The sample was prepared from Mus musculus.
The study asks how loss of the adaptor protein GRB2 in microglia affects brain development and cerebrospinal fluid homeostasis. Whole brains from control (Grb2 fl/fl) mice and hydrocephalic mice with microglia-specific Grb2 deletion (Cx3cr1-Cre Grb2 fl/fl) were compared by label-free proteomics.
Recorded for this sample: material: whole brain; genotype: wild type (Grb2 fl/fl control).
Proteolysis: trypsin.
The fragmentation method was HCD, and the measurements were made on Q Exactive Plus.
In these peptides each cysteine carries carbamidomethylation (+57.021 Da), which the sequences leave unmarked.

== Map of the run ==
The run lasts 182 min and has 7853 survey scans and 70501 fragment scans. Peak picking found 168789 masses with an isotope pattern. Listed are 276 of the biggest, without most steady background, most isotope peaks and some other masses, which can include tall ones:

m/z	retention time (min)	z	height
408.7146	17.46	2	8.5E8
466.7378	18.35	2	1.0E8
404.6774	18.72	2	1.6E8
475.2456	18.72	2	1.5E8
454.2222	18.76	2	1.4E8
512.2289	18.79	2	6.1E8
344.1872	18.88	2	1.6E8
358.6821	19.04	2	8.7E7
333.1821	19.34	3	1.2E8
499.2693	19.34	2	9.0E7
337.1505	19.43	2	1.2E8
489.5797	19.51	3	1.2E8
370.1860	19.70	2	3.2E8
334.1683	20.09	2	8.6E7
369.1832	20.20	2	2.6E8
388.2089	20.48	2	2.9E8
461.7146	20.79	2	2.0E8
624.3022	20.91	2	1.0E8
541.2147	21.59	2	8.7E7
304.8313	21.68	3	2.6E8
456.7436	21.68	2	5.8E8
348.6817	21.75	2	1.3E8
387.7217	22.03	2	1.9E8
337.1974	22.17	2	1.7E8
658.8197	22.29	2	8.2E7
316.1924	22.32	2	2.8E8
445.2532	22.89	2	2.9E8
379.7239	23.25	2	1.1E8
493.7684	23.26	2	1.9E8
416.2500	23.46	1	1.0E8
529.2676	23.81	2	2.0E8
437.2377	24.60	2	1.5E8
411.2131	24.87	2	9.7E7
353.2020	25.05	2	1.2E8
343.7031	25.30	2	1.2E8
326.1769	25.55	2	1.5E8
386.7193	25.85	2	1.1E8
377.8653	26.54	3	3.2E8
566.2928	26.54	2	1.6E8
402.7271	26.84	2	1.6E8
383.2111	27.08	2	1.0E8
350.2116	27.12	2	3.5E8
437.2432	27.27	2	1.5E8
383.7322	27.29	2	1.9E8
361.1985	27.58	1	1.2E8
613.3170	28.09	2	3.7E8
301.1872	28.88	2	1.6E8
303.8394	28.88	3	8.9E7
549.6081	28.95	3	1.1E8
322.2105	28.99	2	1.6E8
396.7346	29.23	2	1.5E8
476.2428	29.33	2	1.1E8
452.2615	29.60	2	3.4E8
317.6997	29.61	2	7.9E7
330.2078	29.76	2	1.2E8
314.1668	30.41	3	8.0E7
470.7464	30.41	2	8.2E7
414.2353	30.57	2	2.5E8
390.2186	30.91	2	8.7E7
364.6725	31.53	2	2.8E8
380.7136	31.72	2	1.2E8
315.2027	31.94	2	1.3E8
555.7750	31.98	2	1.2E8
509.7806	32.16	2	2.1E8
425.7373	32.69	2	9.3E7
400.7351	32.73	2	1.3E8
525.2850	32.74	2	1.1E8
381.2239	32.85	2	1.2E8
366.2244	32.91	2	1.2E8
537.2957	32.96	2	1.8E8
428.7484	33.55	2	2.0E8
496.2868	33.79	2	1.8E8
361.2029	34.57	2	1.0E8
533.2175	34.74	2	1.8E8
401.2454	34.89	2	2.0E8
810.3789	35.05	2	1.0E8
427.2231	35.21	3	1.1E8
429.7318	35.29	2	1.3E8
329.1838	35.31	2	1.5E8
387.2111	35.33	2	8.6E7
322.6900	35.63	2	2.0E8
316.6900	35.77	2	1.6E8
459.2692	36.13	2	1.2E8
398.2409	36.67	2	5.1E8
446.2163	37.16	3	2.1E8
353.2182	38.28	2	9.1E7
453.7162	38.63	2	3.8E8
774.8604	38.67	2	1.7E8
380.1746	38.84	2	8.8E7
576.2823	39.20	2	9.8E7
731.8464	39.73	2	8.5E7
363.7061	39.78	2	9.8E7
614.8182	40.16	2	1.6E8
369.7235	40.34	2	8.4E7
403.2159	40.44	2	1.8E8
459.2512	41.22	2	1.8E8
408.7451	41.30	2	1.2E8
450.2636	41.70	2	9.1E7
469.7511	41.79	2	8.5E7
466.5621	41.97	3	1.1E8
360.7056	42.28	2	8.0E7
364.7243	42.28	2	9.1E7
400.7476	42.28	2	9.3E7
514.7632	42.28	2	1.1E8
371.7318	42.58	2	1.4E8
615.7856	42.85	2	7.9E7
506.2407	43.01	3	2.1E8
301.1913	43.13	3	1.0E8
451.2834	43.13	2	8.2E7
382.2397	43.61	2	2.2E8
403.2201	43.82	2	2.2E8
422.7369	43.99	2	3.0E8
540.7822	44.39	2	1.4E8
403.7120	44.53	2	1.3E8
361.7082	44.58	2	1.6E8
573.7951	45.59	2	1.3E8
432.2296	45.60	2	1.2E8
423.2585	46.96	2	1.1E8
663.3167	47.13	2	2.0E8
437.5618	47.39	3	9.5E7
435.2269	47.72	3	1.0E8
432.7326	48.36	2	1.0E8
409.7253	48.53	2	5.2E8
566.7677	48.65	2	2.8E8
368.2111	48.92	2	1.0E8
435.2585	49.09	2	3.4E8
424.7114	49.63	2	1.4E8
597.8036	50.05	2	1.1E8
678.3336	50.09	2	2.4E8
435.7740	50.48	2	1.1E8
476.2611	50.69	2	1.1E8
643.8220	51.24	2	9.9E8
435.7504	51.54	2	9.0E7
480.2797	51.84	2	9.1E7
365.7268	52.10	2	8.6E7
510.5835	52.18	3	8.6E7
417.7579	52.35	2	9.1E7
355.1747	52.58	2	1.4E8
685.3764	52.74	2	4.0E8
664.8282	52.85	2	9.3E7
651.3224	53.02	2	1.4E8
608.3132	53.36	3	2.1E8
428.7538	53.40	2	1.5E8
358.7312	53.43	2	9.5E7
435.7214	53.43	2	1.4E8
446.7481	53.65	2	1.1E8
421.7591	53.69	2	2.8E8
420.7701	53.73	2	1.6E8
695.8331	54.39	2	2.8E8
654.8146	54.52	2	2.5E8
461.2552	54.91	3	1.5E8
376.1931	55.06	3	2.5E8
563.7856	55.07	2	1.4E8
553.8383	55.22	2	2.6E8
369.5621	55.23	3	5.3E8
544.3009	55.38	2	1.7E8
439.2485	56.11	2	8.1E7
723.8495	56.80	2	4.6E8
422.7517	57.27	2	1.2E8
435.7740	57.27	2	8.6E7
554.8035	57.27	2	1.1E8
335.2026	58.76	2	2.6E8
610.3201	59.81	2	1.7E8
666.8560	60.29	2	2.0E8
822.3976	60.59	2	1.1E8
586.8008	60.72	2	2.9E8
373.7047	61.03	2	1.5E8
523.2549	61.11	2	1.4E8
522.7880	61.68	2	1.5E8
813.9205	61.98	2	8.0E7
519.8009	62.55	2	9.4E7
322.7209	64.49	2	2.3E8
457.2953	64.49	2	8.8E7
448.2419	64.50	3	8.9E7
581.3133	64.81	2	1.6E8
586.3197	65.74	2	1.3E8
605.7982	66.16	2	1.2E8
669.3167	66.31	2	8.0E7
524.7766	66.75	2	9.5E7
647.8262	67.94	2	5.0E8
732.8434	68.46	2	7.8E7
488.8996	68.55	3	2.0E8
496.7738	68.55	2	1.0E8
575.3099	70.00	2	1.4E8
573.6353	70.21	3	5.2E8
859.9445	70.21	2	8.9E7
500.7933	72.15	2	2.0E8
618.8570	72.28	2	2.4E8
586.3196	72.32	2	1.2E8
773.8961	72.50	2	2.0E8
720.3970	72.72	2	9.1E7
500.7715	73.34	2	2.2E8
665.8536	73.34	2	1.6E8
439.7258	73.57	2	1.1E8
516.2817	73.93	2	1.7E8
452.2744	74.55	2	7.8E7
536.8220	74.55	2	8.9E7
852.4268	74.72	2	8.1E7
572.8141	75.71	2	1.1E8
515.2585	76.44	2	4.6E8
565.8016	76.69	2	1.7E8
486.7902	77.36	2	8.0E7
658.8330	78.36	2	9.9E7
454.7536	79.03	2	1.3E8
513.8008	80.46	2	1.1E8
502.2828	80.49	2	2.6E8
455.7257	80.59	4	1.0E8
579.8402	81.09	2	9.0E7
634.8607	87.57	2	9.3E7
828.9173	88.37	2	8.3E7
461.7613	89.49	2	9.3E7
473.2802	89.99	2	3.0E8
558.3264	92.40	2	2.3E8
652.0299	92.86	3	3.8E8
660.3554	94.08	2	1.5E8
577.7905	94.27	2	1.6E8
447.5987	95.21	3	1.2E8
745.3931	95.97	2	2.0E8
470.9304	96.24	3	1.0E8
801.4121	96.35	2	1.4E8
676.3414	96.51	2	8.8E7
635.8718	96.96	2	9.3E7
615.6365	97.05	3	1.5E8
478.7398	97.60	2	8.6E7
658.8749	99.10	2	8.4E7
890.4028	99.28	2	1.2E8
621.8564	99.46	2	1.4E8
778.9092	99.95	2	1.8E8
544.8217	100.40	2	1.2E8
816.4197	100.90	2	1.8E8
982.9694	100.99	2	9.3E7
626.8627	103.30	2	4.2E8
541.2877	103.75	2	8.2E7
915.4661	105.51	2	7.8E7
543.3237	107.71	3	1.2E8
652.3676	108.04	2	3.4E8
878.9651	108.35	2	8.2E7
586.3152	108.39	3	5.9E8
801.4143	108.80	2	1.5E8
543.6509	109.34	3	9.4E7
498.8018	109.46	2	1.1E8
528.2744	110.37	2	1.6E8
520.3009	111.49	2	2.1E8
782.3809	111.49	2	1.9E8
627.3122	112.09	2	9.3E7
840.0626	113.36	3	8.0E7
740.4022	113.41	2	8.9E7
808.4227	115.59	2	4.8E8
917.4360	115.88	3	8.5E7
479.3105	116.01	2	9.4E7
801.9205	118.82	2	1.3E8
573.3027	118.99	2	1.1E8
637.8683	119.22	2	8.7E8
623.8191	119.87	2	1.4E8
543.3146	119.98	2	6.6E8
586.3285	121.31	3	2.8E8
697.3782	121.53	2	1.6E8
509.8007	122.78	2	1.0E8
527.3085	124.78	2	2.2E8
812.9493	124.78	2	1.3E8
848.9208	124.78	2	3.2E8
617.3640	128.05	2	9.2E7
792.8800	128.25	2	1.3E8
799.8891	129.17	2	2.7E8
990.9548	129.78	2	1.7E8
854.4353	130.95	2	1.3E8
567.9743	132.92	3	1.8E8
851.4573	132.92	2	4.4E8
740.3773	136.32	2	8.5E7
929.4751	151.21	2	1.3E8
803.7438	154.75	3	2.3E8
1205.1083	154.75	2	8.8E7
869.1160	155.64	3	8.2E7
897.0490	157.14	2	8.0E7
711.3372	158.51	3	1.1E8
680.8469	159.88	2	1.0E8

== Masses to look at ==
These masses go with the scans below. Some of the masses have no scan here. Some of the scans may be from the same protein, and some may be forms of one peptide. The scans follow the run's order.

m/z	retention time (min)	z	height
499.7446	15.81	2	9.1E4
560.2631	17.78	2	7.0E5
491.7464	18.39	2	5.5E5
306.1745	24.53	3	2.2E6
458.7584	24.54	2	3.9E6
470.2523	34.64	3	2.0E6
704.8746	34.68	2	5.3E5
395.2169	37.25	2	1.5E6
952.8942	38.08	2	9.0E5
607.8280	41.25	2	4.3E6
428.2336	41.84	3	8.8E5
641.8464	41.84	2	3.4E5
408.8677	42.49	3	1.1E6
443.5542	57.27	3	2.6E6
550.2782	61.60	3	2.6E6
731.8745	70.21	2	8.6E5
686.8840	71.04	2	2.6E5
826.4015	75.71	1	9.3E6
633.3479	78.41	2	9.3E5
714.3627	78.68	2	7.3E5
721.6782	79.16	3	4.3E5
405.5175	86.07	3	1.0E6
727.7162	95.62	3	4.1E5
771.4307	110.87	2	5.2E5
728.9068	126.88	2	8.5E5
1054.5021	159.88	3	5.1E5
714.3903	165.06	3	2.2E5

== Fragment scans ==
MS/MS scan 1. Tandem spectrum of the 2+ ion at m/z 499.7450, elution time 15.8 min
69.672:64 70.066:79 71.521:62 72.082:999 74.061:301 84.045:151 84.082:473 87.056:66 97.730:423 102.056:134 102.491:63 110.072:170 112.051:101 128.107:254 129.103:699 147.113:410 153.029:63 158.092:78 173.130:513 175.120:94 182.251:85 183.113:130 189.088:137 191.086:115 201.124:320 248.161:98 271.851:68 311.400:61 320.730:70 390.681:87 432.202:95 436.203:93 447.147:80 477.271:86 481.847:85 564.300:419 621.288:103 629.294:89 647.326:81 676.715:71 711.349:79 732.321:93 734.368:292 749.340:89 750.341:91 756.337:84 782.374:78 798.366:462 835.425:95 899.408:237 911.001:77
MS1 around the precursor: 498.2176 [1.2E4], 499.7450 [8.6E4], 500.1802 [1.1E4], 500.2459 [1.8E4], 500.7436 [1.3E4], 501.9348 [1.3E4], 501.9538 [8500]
Peaks accounted for: 147.113 = y1, 248.161 = y2, 477.271 = y4, 564.300 = y5, 798.366 = y7, 899.408 = y8, 201.124 = b2, 129.103 = y1-18, 734.368 = y7-64, 390.681 = y7-18(2+), 183.113 = b2-18, 173.130 = a2, 189.088 = TS internal, 72.082 = imm. V, 74.061 = imm. T, 84.045 = imm. Q-17, 84.082 = imm. K-17
Shortlist:
1. VTSM(ox)STQTK [0.99]
Source protein: Charged multivesicular body protein 2b (Chmp2b, Q8BJF9)

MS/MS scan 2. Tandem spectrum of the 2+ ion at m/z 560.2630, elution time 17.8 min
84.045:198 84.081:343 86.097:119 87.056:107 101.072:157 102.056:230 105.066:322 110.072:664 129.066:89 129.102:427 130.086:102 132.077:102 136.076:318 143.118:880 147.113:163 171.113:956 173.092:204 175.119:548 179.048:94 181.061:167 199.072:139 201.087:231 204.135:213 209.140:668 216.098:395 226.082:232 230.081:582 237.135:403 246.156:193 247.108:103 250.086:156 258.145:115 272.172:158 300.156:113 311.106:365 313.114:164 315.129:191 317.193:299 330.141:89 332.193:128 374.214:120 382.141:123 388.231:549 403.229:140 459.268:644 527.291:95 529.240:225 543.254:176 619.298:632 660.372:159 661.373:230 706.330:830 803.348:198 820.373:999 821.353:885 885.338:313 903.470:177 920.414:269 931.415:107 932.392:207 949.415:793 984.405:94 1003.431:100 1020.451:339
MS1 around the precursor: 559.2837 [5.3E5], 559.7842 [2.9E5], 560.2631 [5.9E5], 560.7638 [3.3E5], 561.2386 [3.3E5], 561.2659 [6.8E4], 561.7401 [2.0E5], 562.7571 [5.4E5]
Peaks accounted for: 175.119 = y1, 246.156 = y2, 317.193 = y3, 388.231 = y4, 459.268 = y5, 619.298 = y6, 706.330 = y7, 820.373 = y8, 949.415 = y9, 1020.451 = y10, 171.113 = b2, 300.156 = b3, 932.392 = y9-17, 1003.431 = y10-17, 143.118 = a2, 173.092 = AE-28 internal, 201.087 = AE internal, 315.129 = AEN internal, 84.045 = imm. E-18, 87.056 = imm. N, 102.056 = imm. E
Shortlist:
1. VAENSCAAAAR [0.99]
Source protein: Testis-specific Y-encoded-like protein 4 (Tspyl4, Q8VD63)

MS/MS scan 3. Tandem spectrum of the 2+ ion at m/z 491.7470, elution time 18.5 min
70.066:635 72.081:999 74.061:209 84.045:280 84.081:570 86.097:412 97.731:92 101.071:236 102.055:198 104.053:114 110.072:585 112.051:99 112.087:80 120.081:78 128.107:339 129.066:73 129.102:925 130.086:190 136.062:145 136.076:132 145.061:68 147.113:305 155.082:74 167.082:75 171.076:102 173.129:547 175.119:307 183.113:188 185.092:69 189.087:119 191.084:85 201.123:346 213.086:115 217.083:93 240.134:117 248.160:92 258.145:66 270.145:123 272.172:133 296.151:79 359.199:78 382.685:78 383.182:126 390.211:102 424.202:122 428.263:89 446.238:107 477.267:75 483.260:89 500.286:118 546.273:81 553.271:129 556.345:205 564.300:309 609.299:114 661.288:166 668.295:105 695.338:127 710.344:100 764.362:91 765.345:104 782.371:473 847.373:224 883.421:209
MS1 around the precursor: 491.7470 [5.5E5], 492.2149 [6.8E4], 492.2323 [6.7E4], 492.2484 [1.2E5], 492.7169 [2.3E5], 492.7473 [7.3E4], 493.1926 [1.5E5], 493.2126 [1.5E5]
Relative to scan 1, the neutral mass is about 16.00 Da lighter. Shared peaks include scan 1's b2, y1, y2, y4 and y5. Shifted by that mass: that scan's y7 to 782.371, y8 to 883.421.
Peaks accounted for: 147.113 = y1, 248.160 = y2, 477.267 = y4, 564.300 = y5, 695.338 = y6, 782.371 = y7, 883.421 = y8, 201.123 = b2, 129.102 = y1-18, 130.086 = y1-17, 764.362 = y7-18, 765.345 = y7-17, 382.685 = y7-18(2+), 183.113 = b2-18, 270.145 = b3-18, 173.129 = a2, 72.081 = imm. V, 74.061 = imm. T, 84.045 = imm. Q-17, 84.081 = imm. K-17, 101.071 = imm. Q, 104.053 = imm. M
Shortlist:
1. VTSMSTQTK [0.99]
Source protein: Charged multivesicular body protein 2b (Chmp2b, Q8BJF9)

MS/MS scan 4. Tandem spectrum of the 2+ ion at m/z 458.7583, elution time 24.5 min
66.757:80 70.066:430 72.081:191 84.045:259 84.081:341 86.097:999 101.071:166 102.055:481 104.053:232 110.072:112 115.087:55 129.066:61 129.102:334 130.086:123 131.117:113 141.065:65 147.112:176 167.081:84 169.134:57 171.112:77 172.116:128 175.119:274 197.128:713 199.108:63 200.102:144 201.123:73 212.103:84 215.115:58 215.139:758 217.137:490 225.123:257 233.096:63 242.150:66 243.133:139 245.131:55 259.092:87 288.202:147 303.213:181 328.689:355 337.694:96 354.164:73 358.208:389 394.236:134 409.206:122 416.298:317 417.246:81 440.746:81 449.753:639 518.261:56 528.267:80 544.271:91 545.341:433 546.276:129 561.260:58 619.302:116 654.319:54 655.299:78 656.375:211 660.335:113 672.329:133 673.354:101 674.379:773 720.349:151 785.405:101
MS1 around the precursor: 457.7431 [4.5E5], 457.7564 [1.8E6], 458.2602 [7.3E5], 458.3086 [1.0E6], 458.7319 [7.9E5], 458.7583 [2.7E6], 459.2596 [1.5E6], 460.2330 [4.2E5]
Peaks accounted for: 147.112 = y1, 303.213 = y2, 416.298 = y3, 545.341 = y4, 674.379 = y5, 337.694 = y5(2+), 394.236 = y6(2+), 243.133 = b2, 129.102 = y1-18, 130.086 = y1-17, 656.375 = y5-18, 328.689 = y5-18(2+), 225.123 = b2-18, 354.164 = b3-18, 102.055 = a1, 215.139 = a2, 449.753 = precursor-18(2+), 259.092 = EE internal, 84.045 = imm. E-18, 84.081 = imm. K-17, 86.097 = imm. L/I
Shortlist:
1. ELEELRK [0.75]
2. ELEEIRK [0.20]
I/L variants: identical fragment masses.
Source protein: Ubiquitin-conjugating enzyme E2 L3 (Ube2l3, P68037) (or a close relative)

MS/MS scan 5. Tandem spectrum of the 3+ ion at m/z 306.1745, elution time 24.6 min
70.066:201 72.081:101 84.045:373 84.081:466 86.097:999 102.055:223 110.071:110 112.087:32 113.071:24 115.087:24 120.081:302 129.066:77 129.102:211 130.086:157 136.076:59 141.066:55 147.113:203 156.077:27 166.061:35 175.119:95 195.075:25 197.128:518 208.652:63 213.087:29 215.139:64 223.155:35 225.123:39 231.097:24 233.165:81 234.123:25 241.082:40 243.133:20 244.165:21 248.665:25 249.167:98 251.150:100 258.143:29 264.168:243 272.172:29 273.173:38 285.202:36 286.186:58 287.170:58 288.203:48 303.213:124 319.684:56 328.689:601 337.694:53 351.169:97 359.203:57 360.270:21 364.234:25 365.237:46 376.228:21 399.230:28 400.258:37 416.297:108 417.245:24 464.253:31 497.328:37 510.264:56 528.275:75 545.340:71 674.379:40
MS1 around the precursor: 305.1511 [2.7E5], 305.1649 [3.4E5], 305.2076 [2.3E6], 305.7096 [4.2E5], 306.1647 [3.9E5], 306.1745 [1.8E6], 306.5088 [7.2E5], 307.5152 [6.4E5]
Peaks accounted for: 147.113 = y1, 303.213 = y2, 416.297 = y3, 208.652 = y3(2+), 545.340 = y4, 273.173 = y4(2+), 674.379 = y5, 337.694 = y5(2+), 243.133 = b2, 129.102 = y1-18, 130.086 = y1-17, 285.202 = y2-18, 286.186 = y2-17, 264.168 = y4-18(2+), 328.689 = y5-18(2+), 225.123 = b2-18, 102.055 = a1, 215.139 = a2, 528.275 = EELR internal, 84.045 = imm. E-18, 84.081 = imm. K-17, 86.097 = imm. L/I, 112.087 = imm. R-17
Shortlist:
1. ELEELRK [0.75]
2. ELEEIRK [0.25]
I/L variants: identical fragment masses.
Source protein: Ubiquitin-conjugating enzyme E2 L3 (Ube2l3, P68037) (or a close relative)

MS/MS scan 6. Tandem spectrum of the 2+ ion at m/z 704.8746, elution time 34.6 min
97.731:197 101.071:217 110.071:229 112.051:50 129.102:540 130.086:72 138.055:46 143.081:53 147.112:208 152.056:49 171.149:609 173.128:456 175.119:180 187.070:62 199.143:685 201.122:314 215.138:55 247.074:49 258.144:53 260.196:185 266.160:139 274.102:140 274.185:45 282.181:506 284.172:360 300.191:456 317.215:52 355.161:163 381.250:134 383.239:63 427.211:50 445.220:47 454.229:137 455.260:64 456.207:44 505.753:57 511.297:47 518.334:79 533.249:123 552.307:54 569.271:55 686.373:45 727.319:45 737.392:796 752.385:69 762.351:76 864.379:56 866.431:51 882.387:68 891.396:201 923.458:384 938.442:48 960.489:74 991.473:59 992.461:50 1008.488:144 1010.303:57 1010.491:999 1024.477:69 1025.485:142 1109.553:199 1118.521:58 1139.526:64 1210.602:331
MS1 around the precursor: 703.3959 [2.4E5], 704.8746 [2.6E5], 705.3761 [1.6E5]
Peaks accounted for: 147.112 = y1, 284.172 = y2, 383.239 = y3, 511.297 = y4, 737.392 = y6, 866.431 = y7, 923.458 = y8, 1010.491 = y9, 1109.553 = y10, 1210.602 = y11, 199.143 = b2, 300.191 = b3, 129.102 = y1-18, 130.086 = y1-17, 266.160 = y2-18, 282.181 = b3-18, 381.250 = b4-18, 1008.488 = b10-18, 171.149 = a2, 173.128 = VT-28 internal, 187.070 = GE internal, 201.122 = VT internal, 274.102 = SGE internal, 355.161 = PEQ internal, 454.229 = PEQV internal, 101.071 = imm. Q, 110.071 = imm. H
Shortlist:
1. VVTVSGEPEQVHK [0.99]
Source protein: RNA-binding protein Nova-2 (Nova2, A0A1W2P872)

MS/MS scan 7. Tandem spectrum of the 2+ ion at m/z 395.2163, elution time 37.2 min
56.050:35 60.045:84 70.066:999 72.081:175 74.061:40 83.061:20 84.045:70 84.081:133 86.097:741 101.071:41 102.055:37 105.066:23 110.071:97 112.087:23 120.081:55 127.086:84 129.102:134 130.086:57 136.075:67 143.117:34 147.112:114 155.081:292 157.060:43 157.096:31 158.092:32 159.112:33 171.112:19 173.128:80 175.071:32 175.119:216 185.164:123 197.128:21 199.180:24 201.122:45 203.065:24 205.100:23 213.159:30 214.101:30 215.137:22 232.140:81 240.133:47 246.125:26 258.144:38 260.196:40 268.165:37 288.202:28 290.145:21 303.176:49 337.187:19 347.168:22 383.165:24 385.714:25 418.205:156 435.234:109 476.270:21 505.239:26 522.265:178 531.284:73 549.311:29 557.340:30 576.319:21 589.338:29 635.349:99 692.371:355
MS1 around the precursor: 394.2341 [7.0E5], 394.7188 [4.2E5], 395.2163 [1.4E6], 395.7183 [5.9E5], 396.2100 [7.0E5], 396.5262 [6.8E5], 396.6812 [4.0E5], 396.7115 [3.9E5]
Peaks accounted for: 175.119 = y1, 435.234 = y3, 522.265 = y4, 635.349 = y5, 692.371 = y6, 155.081 = b2, 268.165 = b3, 158.092 = y1-17, 418.205 = y3-17, 505.239 = y4-17, 337.187 = b4-18, 127.086 = a2, 143.117 = GL-28 internal, 171.112 = GL internal, 173.128 = LS-28 internal, 201.122 = LS internal, 240.133 = GLS-18 internal, 258.144 = GLS internal, 60.045 = imm. S, 70.066 = imm. P, 86.097 = imm. L/I, 112.087 = imm. R-17, 136.075 = imm. Y
Shortlist:
1. PGLSPYR [0.98]
Source protein: Neutral alpha-glucosidase AB (Ganab, Q8BHN3)

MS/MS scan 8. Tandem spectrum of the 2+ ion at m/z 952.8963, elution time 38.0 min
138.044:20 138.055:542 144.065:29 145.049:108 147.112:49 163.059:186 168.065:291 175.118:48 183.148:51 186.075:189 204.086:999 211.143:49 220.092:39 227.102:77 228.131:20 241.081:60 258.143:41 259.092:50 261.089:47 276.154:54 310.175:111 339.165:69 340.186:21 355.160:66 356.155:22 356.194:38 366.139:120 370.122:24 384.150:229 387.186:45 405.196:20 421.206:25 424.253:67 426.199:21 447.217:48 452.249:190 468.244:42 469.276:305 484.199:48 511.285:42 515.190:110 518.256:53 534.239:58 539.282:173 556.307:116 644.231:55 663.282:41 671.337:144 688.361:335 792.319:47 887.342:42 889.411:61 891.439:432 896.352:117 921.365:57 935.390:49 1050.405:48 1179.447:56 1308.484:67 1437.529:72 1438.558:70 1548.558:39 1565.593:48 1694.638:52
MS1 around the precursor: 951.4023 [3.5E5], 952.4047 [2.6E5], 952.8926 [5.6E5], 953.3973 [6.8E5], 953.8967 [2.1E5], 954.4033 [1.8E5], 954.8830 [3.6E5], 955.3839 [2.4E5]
Peaks accounted for: 147.112 = y1, 276.154 = y2, 405.196 = y3, 534.239 = y4, 663.282 = y5, 792.319 = y6, 921.365 = y7, 1050.405 = y8, 1179.447 = y9, 1308.484 = y10, 1437.529 = y11, 1565.593 = y12, 1694.638 = y13, 896.352 = y14(2+), 211.143 = b2, 340.186 = b3, 468.244 = b4, 258.143 = y2-18, 387.186 = y3-18, 1548.558 = y12-17, 887.342 = y14-18(2+), 183.148 = a2
Shortlist:
1. LPEQEEEEEEEEEEK [0.99]
Source protein: Protein phosphatase 1F (Ppm1f, Q8CGA0)

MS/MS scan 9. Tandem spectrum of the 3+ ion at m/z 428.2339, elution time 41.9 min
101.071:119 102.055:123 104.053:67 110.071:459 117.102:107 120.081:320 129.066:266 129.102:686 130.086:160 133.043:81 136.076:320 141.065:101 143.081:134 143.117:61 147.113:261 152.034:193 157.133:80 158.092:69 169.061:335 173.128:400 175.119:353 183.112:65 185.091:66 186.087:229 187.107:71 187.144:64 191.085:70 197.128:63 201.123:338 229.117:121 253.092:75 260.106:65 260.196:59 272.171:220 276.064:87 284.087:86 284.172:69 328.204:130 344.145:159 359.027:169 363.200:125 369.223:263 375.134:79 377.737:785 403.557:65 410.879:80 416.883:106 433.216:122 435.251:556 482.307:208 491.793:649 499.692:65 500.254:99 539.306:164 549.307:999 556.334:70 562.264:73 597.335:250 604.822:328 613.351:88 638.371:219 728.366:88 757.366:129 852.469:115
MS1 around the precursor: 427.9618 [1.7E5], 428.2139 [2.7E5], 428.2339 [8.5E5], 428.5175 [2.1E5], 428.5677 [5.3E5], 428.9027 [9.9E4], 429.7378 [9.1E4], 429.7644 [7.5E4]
Peaks accounted for: 175.119 = y1, 272.171 = y2, 556.334 = y4, 328.204 = y5(2+), 377.737 = y6(2+), 435.251 = y7(2+), 491.793 = y8(2+), 549.307 = y9(2+), 186.087 = b2, 539.306 = y4-17, 638.371 = y5-17, 369.223 = y6-17(2+), 852.469 = y7-17, 604.822 = y10-17(2+), 169.061 = b2-17, 284.087 = b3-17, 158.092 = a2, 201.123 = DL-28 internal, 229.117 = DL internal, 344.145 = DLD internal, 101.071 = imm. Q
Shortlist:
1. GQDLDVVQRPR [0.99]
Source protein: Plexin-B1 (Plxnb1, Q8CJH3)

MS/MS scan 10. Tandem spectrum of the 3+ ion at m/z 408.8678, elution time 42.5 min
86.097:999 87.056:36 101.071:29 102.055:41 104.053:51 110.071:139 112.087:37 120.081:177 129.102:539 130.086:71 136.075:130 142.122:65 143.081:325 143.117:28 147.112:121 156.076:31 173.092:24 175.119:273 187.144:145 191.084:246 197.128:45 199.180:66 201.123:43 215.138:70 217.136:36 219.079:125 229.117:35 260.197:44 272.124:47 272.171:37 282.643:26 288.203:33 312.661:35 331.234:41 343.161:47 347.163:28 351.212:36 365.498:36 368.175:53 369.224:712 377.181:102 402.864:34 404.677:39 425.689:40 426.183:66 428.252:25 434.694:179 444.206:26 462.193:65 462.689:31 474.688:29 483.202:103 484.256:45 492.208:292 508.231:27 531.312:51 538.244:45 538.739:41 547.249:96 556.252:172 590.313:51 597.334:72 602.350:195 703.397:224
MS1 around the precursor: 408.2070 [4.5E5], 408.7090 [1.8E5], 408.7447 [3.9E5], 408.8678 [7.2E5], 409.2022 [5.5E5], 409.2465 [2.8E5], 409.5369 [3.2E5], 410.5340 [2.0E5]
Peaks accounted for: 175.119 = y1, 288.203 = y2, 377.181 = y6(2+), 434.694 = y7(2+), 492.208 = y8(2+), 556.252 = y9(2+), 368.175 = y6-18(2+), 425.689 = y7-18(2+), 426.183 = y7-17(2+), 483.202 = y8-18(2+), 547.249 = y9-18(2+), 402.864 = precursor-18(3+), 86.097 = imm. L/I, 101.071 = imm. Q, 112.087 = imm. R-17
Shortlist:
1. LKDDEVAQLR and a calcium ion in place of two protons (+37.947 Da), position not fixed by the fragments [0.65]
Source protein: L-lactate dehydrogenase B chain (Ldhb, P16125), if the peptide is right

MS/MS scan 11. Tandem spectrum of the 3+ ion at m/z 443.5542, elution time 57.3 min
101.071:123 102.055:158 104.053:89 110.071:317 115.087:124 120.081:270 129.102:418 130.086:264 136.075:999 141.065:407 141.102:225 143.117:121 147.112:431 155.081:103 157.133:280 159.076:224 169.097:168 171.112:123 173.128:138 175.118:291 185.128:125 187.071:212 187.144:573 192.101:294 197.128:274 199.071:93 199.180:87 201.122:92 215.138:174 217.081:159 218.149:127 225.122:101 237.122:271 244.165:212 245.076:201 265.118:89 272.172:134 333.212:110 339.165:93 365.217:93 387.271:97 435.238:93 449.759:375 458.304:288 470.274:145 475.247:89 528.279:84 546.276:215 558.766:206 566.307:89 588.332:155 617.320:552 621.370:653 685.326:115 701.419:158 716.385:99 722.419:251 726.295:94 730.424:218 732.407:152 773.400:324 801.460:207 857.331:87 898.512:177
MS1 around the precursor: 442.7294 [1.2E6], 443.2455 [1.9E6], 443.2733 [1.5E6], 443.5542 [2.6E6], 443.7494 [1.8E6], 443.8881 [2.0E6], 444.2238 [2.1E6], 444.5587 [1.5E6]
Peaks accounted for: 147.112 = y1, 333.212 = y3, 470.274 = y4, 730.424 = y6, 801.460 = y7, 898.512 = y8, 449.759 = y8(2+), 187.071 = b2, 129.102 = y1-18, 130.086 = y1-17, 159.076 = a2, 566.307 = PALFH internal, 102.055 = imm. E, 110.071 = imm. H, 120.081 = imm. F
Shortlist:
1. ADEDPALFHSVK [0.99]
Source protein: Phosphatidylinositol transfer protein beta isoform (Pitpnb, P53811)

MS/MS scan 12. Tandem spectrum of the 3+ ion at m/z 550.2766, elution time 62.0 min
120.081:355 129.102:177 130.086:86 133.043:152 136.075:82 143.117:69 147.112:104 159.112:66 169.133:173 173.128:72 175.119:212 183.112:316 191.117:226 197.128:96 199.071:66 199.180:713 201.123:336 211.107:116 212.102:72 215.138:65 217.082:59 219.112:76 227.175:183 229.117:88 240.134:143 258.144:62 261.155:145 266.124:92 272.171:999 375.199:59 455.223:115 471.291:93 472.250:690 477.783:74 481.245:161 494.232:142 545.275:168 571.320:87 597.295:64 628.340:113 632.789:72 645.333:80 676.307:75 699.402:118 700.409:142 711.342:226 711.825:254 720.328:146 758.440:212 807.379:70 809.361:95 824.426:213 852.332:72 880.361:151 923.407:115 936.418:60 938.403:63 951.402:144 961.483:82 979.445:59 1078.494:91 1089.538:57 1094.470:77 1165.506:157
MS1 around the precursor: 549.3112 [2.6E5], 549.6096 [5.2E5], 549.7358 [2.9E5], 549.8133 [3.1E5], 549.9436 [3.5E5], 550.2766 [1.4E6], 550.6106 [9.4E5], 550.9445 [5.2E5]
Peaks accounted for: 147.112 = y1, 261.155 = y2, 375.199 = y3, 472.250 = y4, 571.320 = y5, 979.445 = y9, 1094.470 = y10, 1165.506 = y11, 632.789 = y12(2+), 676.307 = y13(2+), 711.825 = y14(2+), 227.175 = b2, 807.379 = b8, 936.418 = b9, 1078.494 = b11, 129.102 = y1-18, 130.086 = y1-17, 455.223 = y4-17, 824.426 = y8-18, 199.180 = a2, 240.134 = ASV-18 internal, 258.144 = ASV internal
Shortlist:
1. LIASVADDEAAVPNNK with a sodium ion in place of a proton (+21.982 Da) (unlocalised) [0.90]
Source protein: L-lactate dehydrogenase B chain (Ldhb, P16125)

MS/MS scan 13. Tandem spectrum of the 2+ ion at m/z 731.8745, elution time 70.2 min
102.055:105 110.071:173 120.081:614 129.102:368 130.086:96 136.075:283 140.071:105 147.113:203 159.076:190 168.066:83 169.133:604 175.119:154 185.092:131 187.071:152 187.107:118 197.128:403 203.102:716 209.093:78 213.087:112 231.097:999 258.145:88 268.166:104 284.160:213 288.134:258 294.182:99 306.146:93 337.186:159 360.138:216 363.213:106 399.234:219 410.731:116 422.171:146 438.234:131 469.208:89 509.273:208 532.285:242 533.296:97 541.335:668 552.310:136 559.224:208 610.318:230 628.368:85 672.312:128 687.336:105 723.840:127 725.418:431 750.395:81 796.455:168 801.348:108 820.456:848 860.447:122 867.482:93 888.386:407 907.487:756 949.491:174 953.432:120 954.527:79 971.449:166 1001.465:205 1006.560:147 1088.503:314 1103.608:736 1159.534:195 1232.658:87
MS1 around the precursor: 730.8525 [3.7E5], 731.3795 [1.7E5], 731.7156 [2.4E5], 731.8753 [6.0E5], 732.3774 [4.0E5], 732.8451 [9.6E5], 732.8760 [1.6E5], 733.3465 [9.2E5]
Peaks accounted for: 147.113 = y1, 438.234 = y3, 509.273 = y4, 610.318 = y5, 820.456 = y7, 410.731 = y7(2+), 907.487 = y8, 1006.560 = y9, 1103.608 = y10, 552.310 = y10(2+), 1232.658 = y11, 231.097 = b2, 360.138 = b3, 129.102 = y1-18, 130.086 = y1-17, 258.145 = y2-17, 213.087 = b2-18, 203.102 = a2, 169.133 = PV-28 internal, 185.092 = SP internal, 187.107 = VS internal, 197.128 = PV internal, 284.160 = PVS internal, 102.055 = imm. E, 136.075 = imm. Y
Shortlist:
1. TEEPVSPLTAYQK [0.99]
Source protein: 480-kDa ankyrinG (Ank3, W6PPR4)
Probably mixed in: GTFASLSELHCDK, 2+, precursor 732.84. Ions: 159.076 = b2, 306.146 = b3, 422.171 = y3, 672.312 = y5, 888.386 = y7, 1001.465 = y8, 1088.503 = y9, 1159.534 = y10

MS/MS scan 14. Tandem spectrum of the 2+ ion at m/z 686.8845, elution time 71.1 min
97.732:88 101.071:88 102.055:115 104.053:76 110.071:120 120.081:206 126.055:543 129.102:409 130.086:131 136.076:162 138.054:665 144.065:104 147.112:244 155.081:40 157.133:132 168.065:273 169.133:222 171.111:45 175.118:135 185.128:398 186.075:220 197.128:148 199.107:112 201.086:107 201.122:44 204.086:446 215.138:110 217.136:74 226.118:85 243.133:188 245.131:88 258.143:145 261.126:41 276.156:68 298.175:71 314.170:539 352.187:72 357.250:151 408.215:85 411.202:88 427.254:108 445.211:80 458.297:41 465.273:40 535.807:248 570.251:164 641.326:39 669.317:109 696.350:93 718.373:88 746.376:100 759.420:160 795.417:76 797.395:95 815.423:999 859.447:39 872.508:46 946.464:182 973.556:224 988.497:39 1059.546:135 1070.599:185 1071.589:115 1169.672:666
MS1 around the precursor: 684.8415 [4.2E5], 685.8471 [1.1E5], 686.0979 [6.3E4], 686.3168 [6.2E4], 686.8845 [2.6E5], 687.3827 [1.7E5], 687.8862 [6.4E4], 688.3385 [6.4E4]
Peaks accounted for: 147.112 = y1, 357.250 = y3, 458.297 = y4, 759.420 = y7, 872.508 = y8, 973.556 = y9, 1070.599 = y10, 535.807 = y10(2+), 197.128 = b2, 298.175 = b3, 129.102 = y1-18, 130.086 = y1-17, 795.417 = b8-18, 169.133 = a2, 138.054 = HexNAc fragment, 144.065 = HexNAc fragment, 168.065 = HexNAc-2H2O, 186.075 = HexNAc-H2O, 204.086 = HexNAc, 1169.672 = Y0, 102.055 = imm. E
Shortlist:
1. VPTITEATPIK, carrying O-linked sugar of composition HexNAc1 (+203.079 Da) at an undetermined site [0.90]
Source protein: 480-kDa ankyrinG (Ank3, W6PPR4)

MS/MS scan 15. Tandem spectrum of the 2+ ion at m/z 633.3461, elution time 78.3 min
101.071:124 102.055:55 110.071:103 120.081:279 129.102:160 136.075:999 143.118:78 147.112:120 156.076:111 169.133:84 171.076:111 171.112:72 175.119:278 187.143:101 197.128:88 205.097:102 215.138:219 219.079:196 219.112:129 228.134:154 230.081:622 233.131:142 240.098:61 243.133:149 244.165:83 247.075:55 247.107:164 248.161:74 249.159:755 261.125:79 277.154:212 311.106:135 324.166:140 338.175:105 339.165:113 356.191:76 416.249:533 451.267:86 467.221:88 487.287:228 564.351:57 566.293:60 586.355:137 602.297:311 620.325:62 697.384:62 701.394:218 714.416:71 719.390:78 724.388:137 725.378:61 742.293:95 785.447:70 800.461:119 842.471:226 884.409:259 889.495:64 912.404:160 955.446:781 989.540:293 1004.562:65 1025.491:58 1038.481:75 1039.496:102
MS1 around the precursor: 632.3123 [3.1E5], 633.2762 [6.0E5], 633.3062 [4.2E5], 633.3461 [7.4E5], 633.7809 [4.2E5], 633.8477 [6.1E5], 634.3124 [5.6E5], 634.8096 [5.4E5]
Peaks accounted for: 147.112 = y1, 248.161 = y2, 416.249 = y4, 487.287 = y5, 586.355 = y6, 714.416 = y7, 785.447 = y8, 842.471 = y9, 989.540 = y10, 277.154 = b2, 129.102 = y1-18, 697.384 = y7-17, 249.159 = a2, 356.191 = GAQV internal, 101.071 = imm. Q, 120.081 = imm. F, 136.075 = imm. Y
Shortlist:
1. YIFGAQVAPATK [0.99]
Source protein: Protocadherin 9 (Pcdh9, F8VPK8)
Probably mixed in: YM(ox)ACCLLYR, 2+, precursor 633.28. Ions: 175.119 = y1, 311.106 = b2, 451.267 = y3, 564.351 = y4, 884.409 = y6, 955.446 = y7

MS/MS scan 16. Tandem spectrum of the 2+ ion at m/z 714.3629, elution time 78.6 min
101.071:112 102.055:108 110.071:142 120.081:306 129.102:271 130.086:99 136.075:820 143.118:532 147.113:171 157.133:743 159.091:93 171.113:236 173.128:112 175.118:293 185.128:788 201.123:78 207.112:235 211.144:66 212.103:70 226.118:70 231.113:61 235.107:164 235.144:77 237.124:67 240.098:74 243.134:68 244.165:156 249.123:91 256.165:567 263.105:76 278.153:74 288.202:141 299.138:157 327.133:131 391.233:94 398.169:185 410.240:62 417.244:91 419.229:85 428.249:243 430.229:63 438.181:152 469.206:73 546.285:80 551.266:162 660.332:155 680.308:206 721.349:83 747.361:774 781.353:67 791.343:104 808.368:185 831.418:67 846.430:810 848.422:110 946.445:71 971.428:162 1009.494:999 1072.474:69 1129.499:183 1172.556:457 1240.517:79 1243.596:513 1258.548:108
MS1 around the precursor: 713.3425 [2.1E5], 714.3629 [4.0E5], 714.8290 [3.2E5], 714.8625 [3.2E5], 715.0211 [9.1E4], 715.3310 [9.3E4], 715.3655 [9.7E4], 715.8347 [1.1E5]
Peaks accounted for: 175.118 = y1, 288.202 = y2, 417.244 = y3, 546.285 = y4, 660.332 = y5, 747.361 = y6, 846.430 = y7, 1009.494 = y8, 1172.556 = y9, 1243.596 = y10, 185.128 = b2, 256.165 = b3, 419.229 = b4, 157.133 = a2, 391.233 = a4, 207.112 = AY-28 internal, 235.107 = AY internal, 243.134 = EL internal, 299.138 = YY-28 internal, 327.133 = YY internal, 398.169 = AYY internal, 102.055 = imm. E, 136.075 = imm. Y
Shortlist:
1. AIAYYVSNEELR [0.99]
Source protein: Elongation factor 1-gamma (Eef1g, Q9D8N0)

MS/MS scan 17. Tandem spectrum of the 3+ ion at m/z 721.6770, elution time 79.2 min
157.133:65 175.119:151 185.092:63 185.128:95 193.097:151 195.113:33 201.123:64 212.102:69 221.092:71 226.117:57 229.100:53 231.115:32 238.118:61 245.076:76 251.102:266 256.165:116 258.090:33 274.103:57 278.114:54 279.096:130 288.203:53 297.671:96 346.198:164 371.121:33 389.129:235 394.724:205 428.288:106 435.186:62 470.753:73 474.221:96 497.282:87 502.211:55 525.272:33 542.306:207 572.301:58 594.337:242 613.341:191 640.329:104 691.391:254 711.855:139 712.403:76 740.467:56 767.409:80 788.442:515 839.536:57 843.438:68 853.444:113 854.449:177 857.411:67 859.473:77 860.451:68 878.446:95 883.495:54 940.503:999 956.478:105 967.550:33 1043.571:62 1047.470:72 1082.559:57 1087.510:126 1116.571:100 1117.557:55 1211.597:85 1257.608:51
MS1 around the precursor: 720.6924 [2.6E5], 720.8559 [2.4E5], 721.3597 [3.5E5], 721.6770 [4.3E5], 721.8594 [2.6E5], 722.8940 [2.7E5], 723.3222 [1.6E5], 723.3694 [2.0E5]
Peaks accounted for: 175.119 = y1, 497.282 = y4, 594.337 = y5, 297.671 = y5(2+), 691.391 = y6, 346.198 = y6(2+), 788.442 = y7, 394.724 = y7(2+), 859.473 = y8, 1116.571 = y10, 878.446 = y17(2+), 279.096 = b2, 1047.470 = b10, 1257.608 = y12-17, 251.102 = a2
Shortlist:
1. DYEPPSLSSAPCAPPPPPQR [0.90]
Source protein: Afadin (Afdn, Q9QZQ1)

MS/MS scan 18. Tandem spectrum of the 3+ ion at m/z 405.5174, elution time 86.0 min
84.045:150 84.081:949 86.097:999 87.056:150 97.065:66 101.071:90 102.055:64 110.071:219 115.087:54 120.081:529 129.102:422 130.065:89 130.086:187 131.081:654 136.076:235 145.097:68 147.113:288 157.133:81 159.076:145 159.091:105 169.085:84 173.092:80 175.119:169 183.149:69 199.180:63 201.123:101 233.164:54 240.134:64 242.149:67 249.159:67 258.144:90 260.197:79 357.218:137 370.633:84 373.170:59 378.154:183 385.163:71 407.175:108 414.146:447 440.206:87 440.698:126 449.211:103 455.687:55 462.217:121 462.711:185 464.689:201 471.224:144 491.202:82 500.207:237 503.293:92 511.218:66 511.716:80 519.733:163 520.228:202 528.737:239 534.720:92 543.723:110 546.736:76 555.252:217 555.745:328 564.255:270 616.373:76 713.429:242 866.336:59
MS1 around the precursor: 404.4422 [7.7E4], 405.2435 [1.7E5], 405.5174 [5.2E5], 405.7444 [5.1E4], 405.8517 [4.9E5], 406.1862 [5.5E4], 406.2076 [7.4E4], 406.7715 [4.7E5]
Peaks accounted for: 147.113 = y1, 471.224 = y7(2+), 528.737 = y8(2+), 564.255 = y9(2+), 159.076 = b2, 129.102 = y1-18, 130.086 = y1-17, 258.144 = y2-17, 462.217 = y7-18(2+), 462.711 = y7-17(2+), 519.733 = y8-18(2+), 520.228 = y8-17(2+), 555.252 = y9-18(2+), 555.745 = y9-17(2+), 131.081 = a2, 84.045 = imm. Q-17, 84.081 = imm. K-17, 86.097 = imm. L/I, 101.071 = imm. Q, 159.091 = imm. W
Shortlist:
1. SADTLWDIQK with a calcium ion in place of two protons (+37.947 Da) (unlocalised) [0.40]
Source protein: L-lactate dehydrogenase B chain (Ldhb, P16125), if the peptide is right

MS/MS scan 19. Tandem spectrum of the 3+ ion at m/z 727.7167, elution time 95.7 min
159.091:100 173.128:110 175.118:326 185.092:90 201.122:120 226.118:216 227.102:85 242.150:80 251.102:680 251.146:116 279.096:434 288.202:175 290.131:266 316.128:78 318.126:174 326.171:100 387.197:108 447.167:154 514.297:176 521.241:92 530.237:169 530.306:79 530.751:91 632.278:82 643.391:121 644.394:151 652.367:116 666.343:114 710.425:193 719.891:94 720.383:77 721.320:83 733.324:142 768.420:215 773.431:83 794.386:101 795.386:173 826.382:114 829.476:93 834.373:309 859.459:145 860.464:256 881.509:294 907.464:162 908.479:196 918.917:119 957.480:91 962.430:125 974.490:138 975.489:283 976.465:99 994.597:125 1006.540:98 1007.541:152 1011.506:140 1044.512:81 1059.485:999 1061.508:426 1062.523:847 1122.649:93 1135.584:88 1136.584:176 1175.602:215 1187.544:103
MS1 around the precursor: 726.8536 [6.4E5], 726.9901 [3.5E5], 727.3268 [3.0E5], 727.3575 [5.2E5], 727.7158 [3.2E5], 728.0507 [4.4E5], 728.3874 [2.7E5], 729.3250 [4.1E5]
Peaks accounted for: 175.118 = y1, 387.197 = y3, 632.278 = y5, 733.324 = y6, 834.373 = y7, 962.430 = y8, 1059.485 = y9, 1187.544 = y10, 768.420 = b7, 881.509 = b8, 994.597 = b9, 1122.649 = b10, 521.241 = y9-18(2+), 326.171 = PEV internal, 652.367 = PEVVNI internal
Shortlist:
1. TKPEVVNILQPQTTMNPDR [0.99]
Source protein: RNA-binding protein Nova-2 (Nova2, A0A1W2P872)

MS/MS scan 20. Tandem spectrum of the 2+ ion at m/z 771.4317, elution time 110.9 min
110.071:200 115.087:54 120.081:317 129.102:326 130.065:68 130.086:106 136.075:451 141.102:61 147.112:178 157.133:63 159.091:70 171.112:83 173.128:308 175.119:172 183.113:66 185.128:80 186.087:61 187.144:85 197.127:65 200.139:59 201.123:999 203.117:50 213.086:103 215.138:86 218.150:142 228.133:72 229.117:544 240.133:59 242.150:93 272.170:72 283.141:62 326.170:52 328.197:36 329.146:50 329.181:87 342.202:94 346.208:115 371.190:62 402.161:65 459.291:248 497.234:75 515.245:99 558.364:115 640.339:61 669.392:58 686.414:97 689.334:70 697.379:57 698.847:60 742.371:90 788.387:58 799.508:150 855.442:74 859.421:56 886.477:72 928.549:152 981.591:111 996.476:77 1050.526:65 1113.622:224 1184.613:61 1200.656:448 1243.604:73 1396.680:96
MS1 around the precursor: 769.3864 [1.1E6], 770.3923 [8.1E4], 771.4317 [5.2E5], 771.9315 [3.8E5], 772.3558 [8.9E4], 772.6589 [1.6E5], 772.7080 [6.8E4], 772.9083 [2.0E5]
Peaks accounted for: 147.112 = y1, 218.150 = y2, 346.208 = y3, 459.291 = y4, 558.364 = y5, 686.414 = y6, 799.508 = y7, 928.549 = y8, 1113.622 = y10, 1200.656 = y11, 229.117 = b2, 342.202 = b3, 129.102 = y1-18, 130.086 = y1-17, 200.139 = y2-18, 328.197 = y3-18, 329.181 = y3-17, 669.392 = y6-17, 201.123 = a2, 186.087 = GQ internal, 228.133 = QV internal, 242.150 = LQ internal, 371.190 = QEL internal, 402.161 = SGQE internal
Shortlist:
1. DIISGQELQVLQAK [0.99]
Source protein: Valine--tRNA ligase, mitochondrial (Vars2, Q3U2A8)

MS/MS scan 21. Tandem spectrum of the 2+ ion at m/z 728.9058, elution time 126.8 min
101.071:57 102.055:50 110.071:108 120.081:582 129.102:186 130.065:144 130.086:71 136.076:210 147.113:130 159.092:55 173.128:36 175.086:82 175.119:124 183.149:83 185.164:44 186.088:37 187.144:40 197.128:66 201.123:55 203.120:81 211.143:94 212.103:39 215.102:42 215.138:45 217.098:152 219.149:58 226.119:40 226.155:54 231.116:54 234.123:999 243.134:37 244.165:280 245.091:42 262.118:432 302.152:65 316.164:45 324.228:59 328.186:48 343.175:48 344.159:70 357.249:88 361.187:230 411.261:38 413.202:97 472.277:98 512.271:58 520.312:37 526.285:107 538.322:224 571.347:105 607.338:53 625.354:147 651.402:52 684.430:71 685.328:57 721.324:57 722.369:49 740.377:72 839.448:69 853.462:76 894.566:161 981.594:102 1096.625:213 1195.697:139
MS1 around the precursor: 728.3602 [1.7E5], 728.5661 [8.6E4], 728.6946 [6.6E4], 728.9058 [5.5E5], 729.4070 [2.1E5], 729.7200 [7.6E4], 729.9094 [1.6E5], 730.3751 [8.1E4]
Peaks accounted for: 147.113 = y1, 244.165 = y2, 357.249 = y3, 472.277 = y4, 571.347 = y5, 684.430 = y6, 894.566 = y8, 981.594 = y9, 1096.625 = y10, 1195.697 = y11, 262.118 = b2, 361.187 = b3, 129.102 = y1-18, 130.086 = y1-17, 226.155 = y2-18, 245.091 = b2-17, 343.175 = b3-18, 344.159 = b3-17, 234.123 = a2, 183.149 = PI-28 internal, 211.143 = PI internal, 215.102 = VD internal, 324.228 = PII internal, 328.186 = IVD internal, 411.261 = SPII internal, 413.202 = DSPI internal, 538.322 = PIIVD internal, 651.402 = PIIVDI internal, 120.081 = imm. F
Shortlist:
1. NFVDSPIIVDIPK [0.99]
Source protein: Lysosomal acid glucosylceramidase (Gba1, P17439)

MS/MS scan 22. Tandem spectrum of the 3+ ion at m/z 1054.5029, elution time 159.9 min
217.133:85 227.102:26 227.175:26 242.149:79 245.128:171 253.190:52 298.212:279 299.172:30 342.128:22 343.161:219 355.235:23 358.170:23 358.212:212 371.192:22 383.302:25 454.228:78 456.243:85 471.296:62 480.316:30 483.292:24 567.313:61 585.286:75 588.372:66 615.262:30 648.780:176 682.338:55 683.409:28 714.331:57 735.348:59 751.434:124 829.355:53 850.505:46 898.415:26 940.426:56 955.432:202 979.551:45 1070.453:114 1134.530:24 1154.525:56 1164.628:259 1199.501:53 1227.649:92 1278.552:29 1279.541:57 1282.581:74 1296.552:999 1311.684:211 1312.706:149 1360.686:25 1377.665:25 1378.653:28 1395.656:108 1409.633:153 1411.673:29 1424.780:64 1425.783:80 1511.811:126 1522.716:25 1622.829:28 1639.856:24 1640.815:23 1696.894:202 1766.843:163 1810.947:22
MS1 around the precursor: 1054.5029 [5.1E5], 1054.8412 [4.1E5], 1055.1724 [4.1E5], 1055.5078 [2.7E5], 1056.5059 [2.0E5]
Peaks accounted for: 735.348 = y6, 898.415 = y7, 955.432 = y8, 1070.453 = y9, 1199.501 = y10, 1296.552 = y11, 648.780 = y11(2+), 1409.633 = y12, 1522.716 = y13, 1766.843 = y15, 343.161 = b3, 456.243 = b4, 585.286 = b5, 714.331 = b6, 829.355 = b7, 1154.525 = b10, 1282.581 = b11, 1395.656 = b12, 1278.552 = y11-18, 1279.541 = y11-17, 1377.665 = b12-18, 1378.653 = b12-17, 217.133 = PF-28 internal, 227.102 = PE internal, 227.175 = LL internal, 242.149 = QL internal, 245.128 = PF internal, 342.128 = EDP internal, 355.235 = LQL internal, 358.212 = LPF internal, 371.192 = QLE internal, 454.228 = PDLQ internal, 471.296 = LPFL internal, 567.313 = PDLQL internal
Shortlist:
1. DVQLEEDPDLQLPFLLPEDGYSCDVVR [0.99]
Source protein: Afadin (Afdn, Q9QZQ1)

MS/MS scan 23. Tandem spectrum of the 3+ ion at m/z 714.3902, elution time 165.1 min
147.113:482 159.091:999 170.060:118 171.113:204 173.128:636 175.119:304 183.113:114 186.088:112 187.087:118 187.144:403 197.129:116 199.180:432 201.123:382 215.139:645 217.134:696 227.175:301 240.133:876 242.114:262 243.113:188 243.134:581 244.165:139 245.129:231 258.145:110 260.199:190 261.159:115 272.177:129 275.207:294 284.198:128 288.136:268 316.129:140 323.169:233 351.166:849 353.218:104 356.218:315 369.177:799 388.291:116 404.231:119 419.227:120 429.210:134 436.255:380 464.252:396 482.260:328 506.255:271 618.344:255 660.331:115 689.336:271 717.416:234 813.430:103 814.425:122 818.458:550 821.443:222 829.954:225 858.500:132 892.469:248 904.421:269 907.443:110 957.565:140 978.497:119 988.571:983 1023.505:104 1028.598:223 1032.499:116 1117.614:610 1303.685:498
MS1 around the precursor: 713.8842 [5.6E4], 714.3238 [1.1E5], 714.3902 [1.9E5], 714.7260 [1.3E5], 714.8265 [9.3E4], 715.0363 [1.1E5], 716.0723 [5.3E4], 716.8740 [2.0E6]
Peaks accounted for: no ion series assigned
Shortlist: unidentified

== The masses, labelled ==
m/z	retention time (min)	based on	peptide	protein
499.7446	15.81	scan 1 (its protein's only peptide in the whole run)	VTSM(ox)STQTK	Chmp2b (rests on one peptide)
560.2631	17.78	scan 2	VAENSCAAAAR	Tspyl4
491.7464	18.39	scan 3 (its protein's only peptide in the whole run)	VTSMSTQTK	Chmp2b (rests on one peptide)
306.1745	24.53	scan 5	ELEELRK (I or L uncertain)	Ube2l3 (or a close relative)
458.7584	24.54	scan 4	ELEELRK (I or L uncertain)	Ube2l3 (or a close relative)
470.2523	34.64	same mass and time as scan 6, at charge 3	VVTVSGEPEQVHK	Nova2
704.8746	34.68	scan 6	VVTVSGEPEQVHK	Nova2
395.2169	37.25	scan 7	PGLSPYR	Ganab
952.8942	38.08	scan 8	LPEQEEEEEEEEEEK	Ppm1f
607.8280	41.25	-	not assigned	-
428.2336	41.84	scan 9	GQDLDVVQRPR	Plxnb1
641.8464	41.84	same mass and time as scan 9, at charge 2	GQDLDVVQRPR	Plxnb1
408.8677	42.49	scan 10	LKDDEVAQLR + a calcium ion in place of two protons (+37.947 Da) (site open) (uncertain)	Ldhb, if the peptide is right
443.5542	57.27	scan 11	ADEDPALFHSVK	Pitpnb
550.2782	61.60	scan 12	LIASVADDEAAVPNNK plus a sodium ion in place of a proton (+21.982 Da), site not determined	Ldhb
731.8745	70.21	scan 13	TEEPVSPLTAYQK	Ank3
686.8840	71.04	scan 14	VPTITEATPIK and O-linked sugar of composition HexNAc1 (+203.079 Da), position not fixed by the fragments	Ank3
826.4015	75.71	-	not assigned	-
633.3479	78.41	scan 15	YIFGAQVAPATK	Pcdh9
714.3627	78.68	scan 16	AIAYYVSNEELR	Eef1g
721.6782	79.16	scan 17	DYEPPSLSSAPCAPPPPPQR	Afdn
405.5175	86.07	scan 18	SADTLWDIQK plus a calcium ion in place of two protons (+37.947 Da), site not determined (only a guess)	Ldhb, if the peptide is right
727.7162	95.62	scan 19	TKPEVVNILQPQTTMNPDR	Nova2
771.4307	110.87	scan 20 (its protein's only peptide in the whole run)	DIISGQELQVLQAK	Vars2 (rests on one peptide)
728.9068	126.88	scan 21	NFVDSPIIVDIPK	Gba1
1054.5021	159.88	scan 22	DVQLEEDPDLQLPFLLPEDGYSCDVVR	Afdn
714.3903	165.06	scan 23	not assigned	-

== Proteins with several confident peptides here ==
- Scans 6 and 19: 2 peptides of RNA-binding protein Nova-2 (Nova2, A0A1W2P872). These scans cover residues 111-129 and 179-191 of its 492 residues.
- Scans 13 and 14: 2 peptides of 480-kDa ankyrinG (Ank3, W6PPR4). These scans cover residues 1601-1611 and 4249-4261 of its 4332 residues.
- Scans 17 and 22: 2 peptides of Afadin (Afdn, Q9QZQ1). These scans cover residues 920-946 and 1689-1708 of its 1820 residues.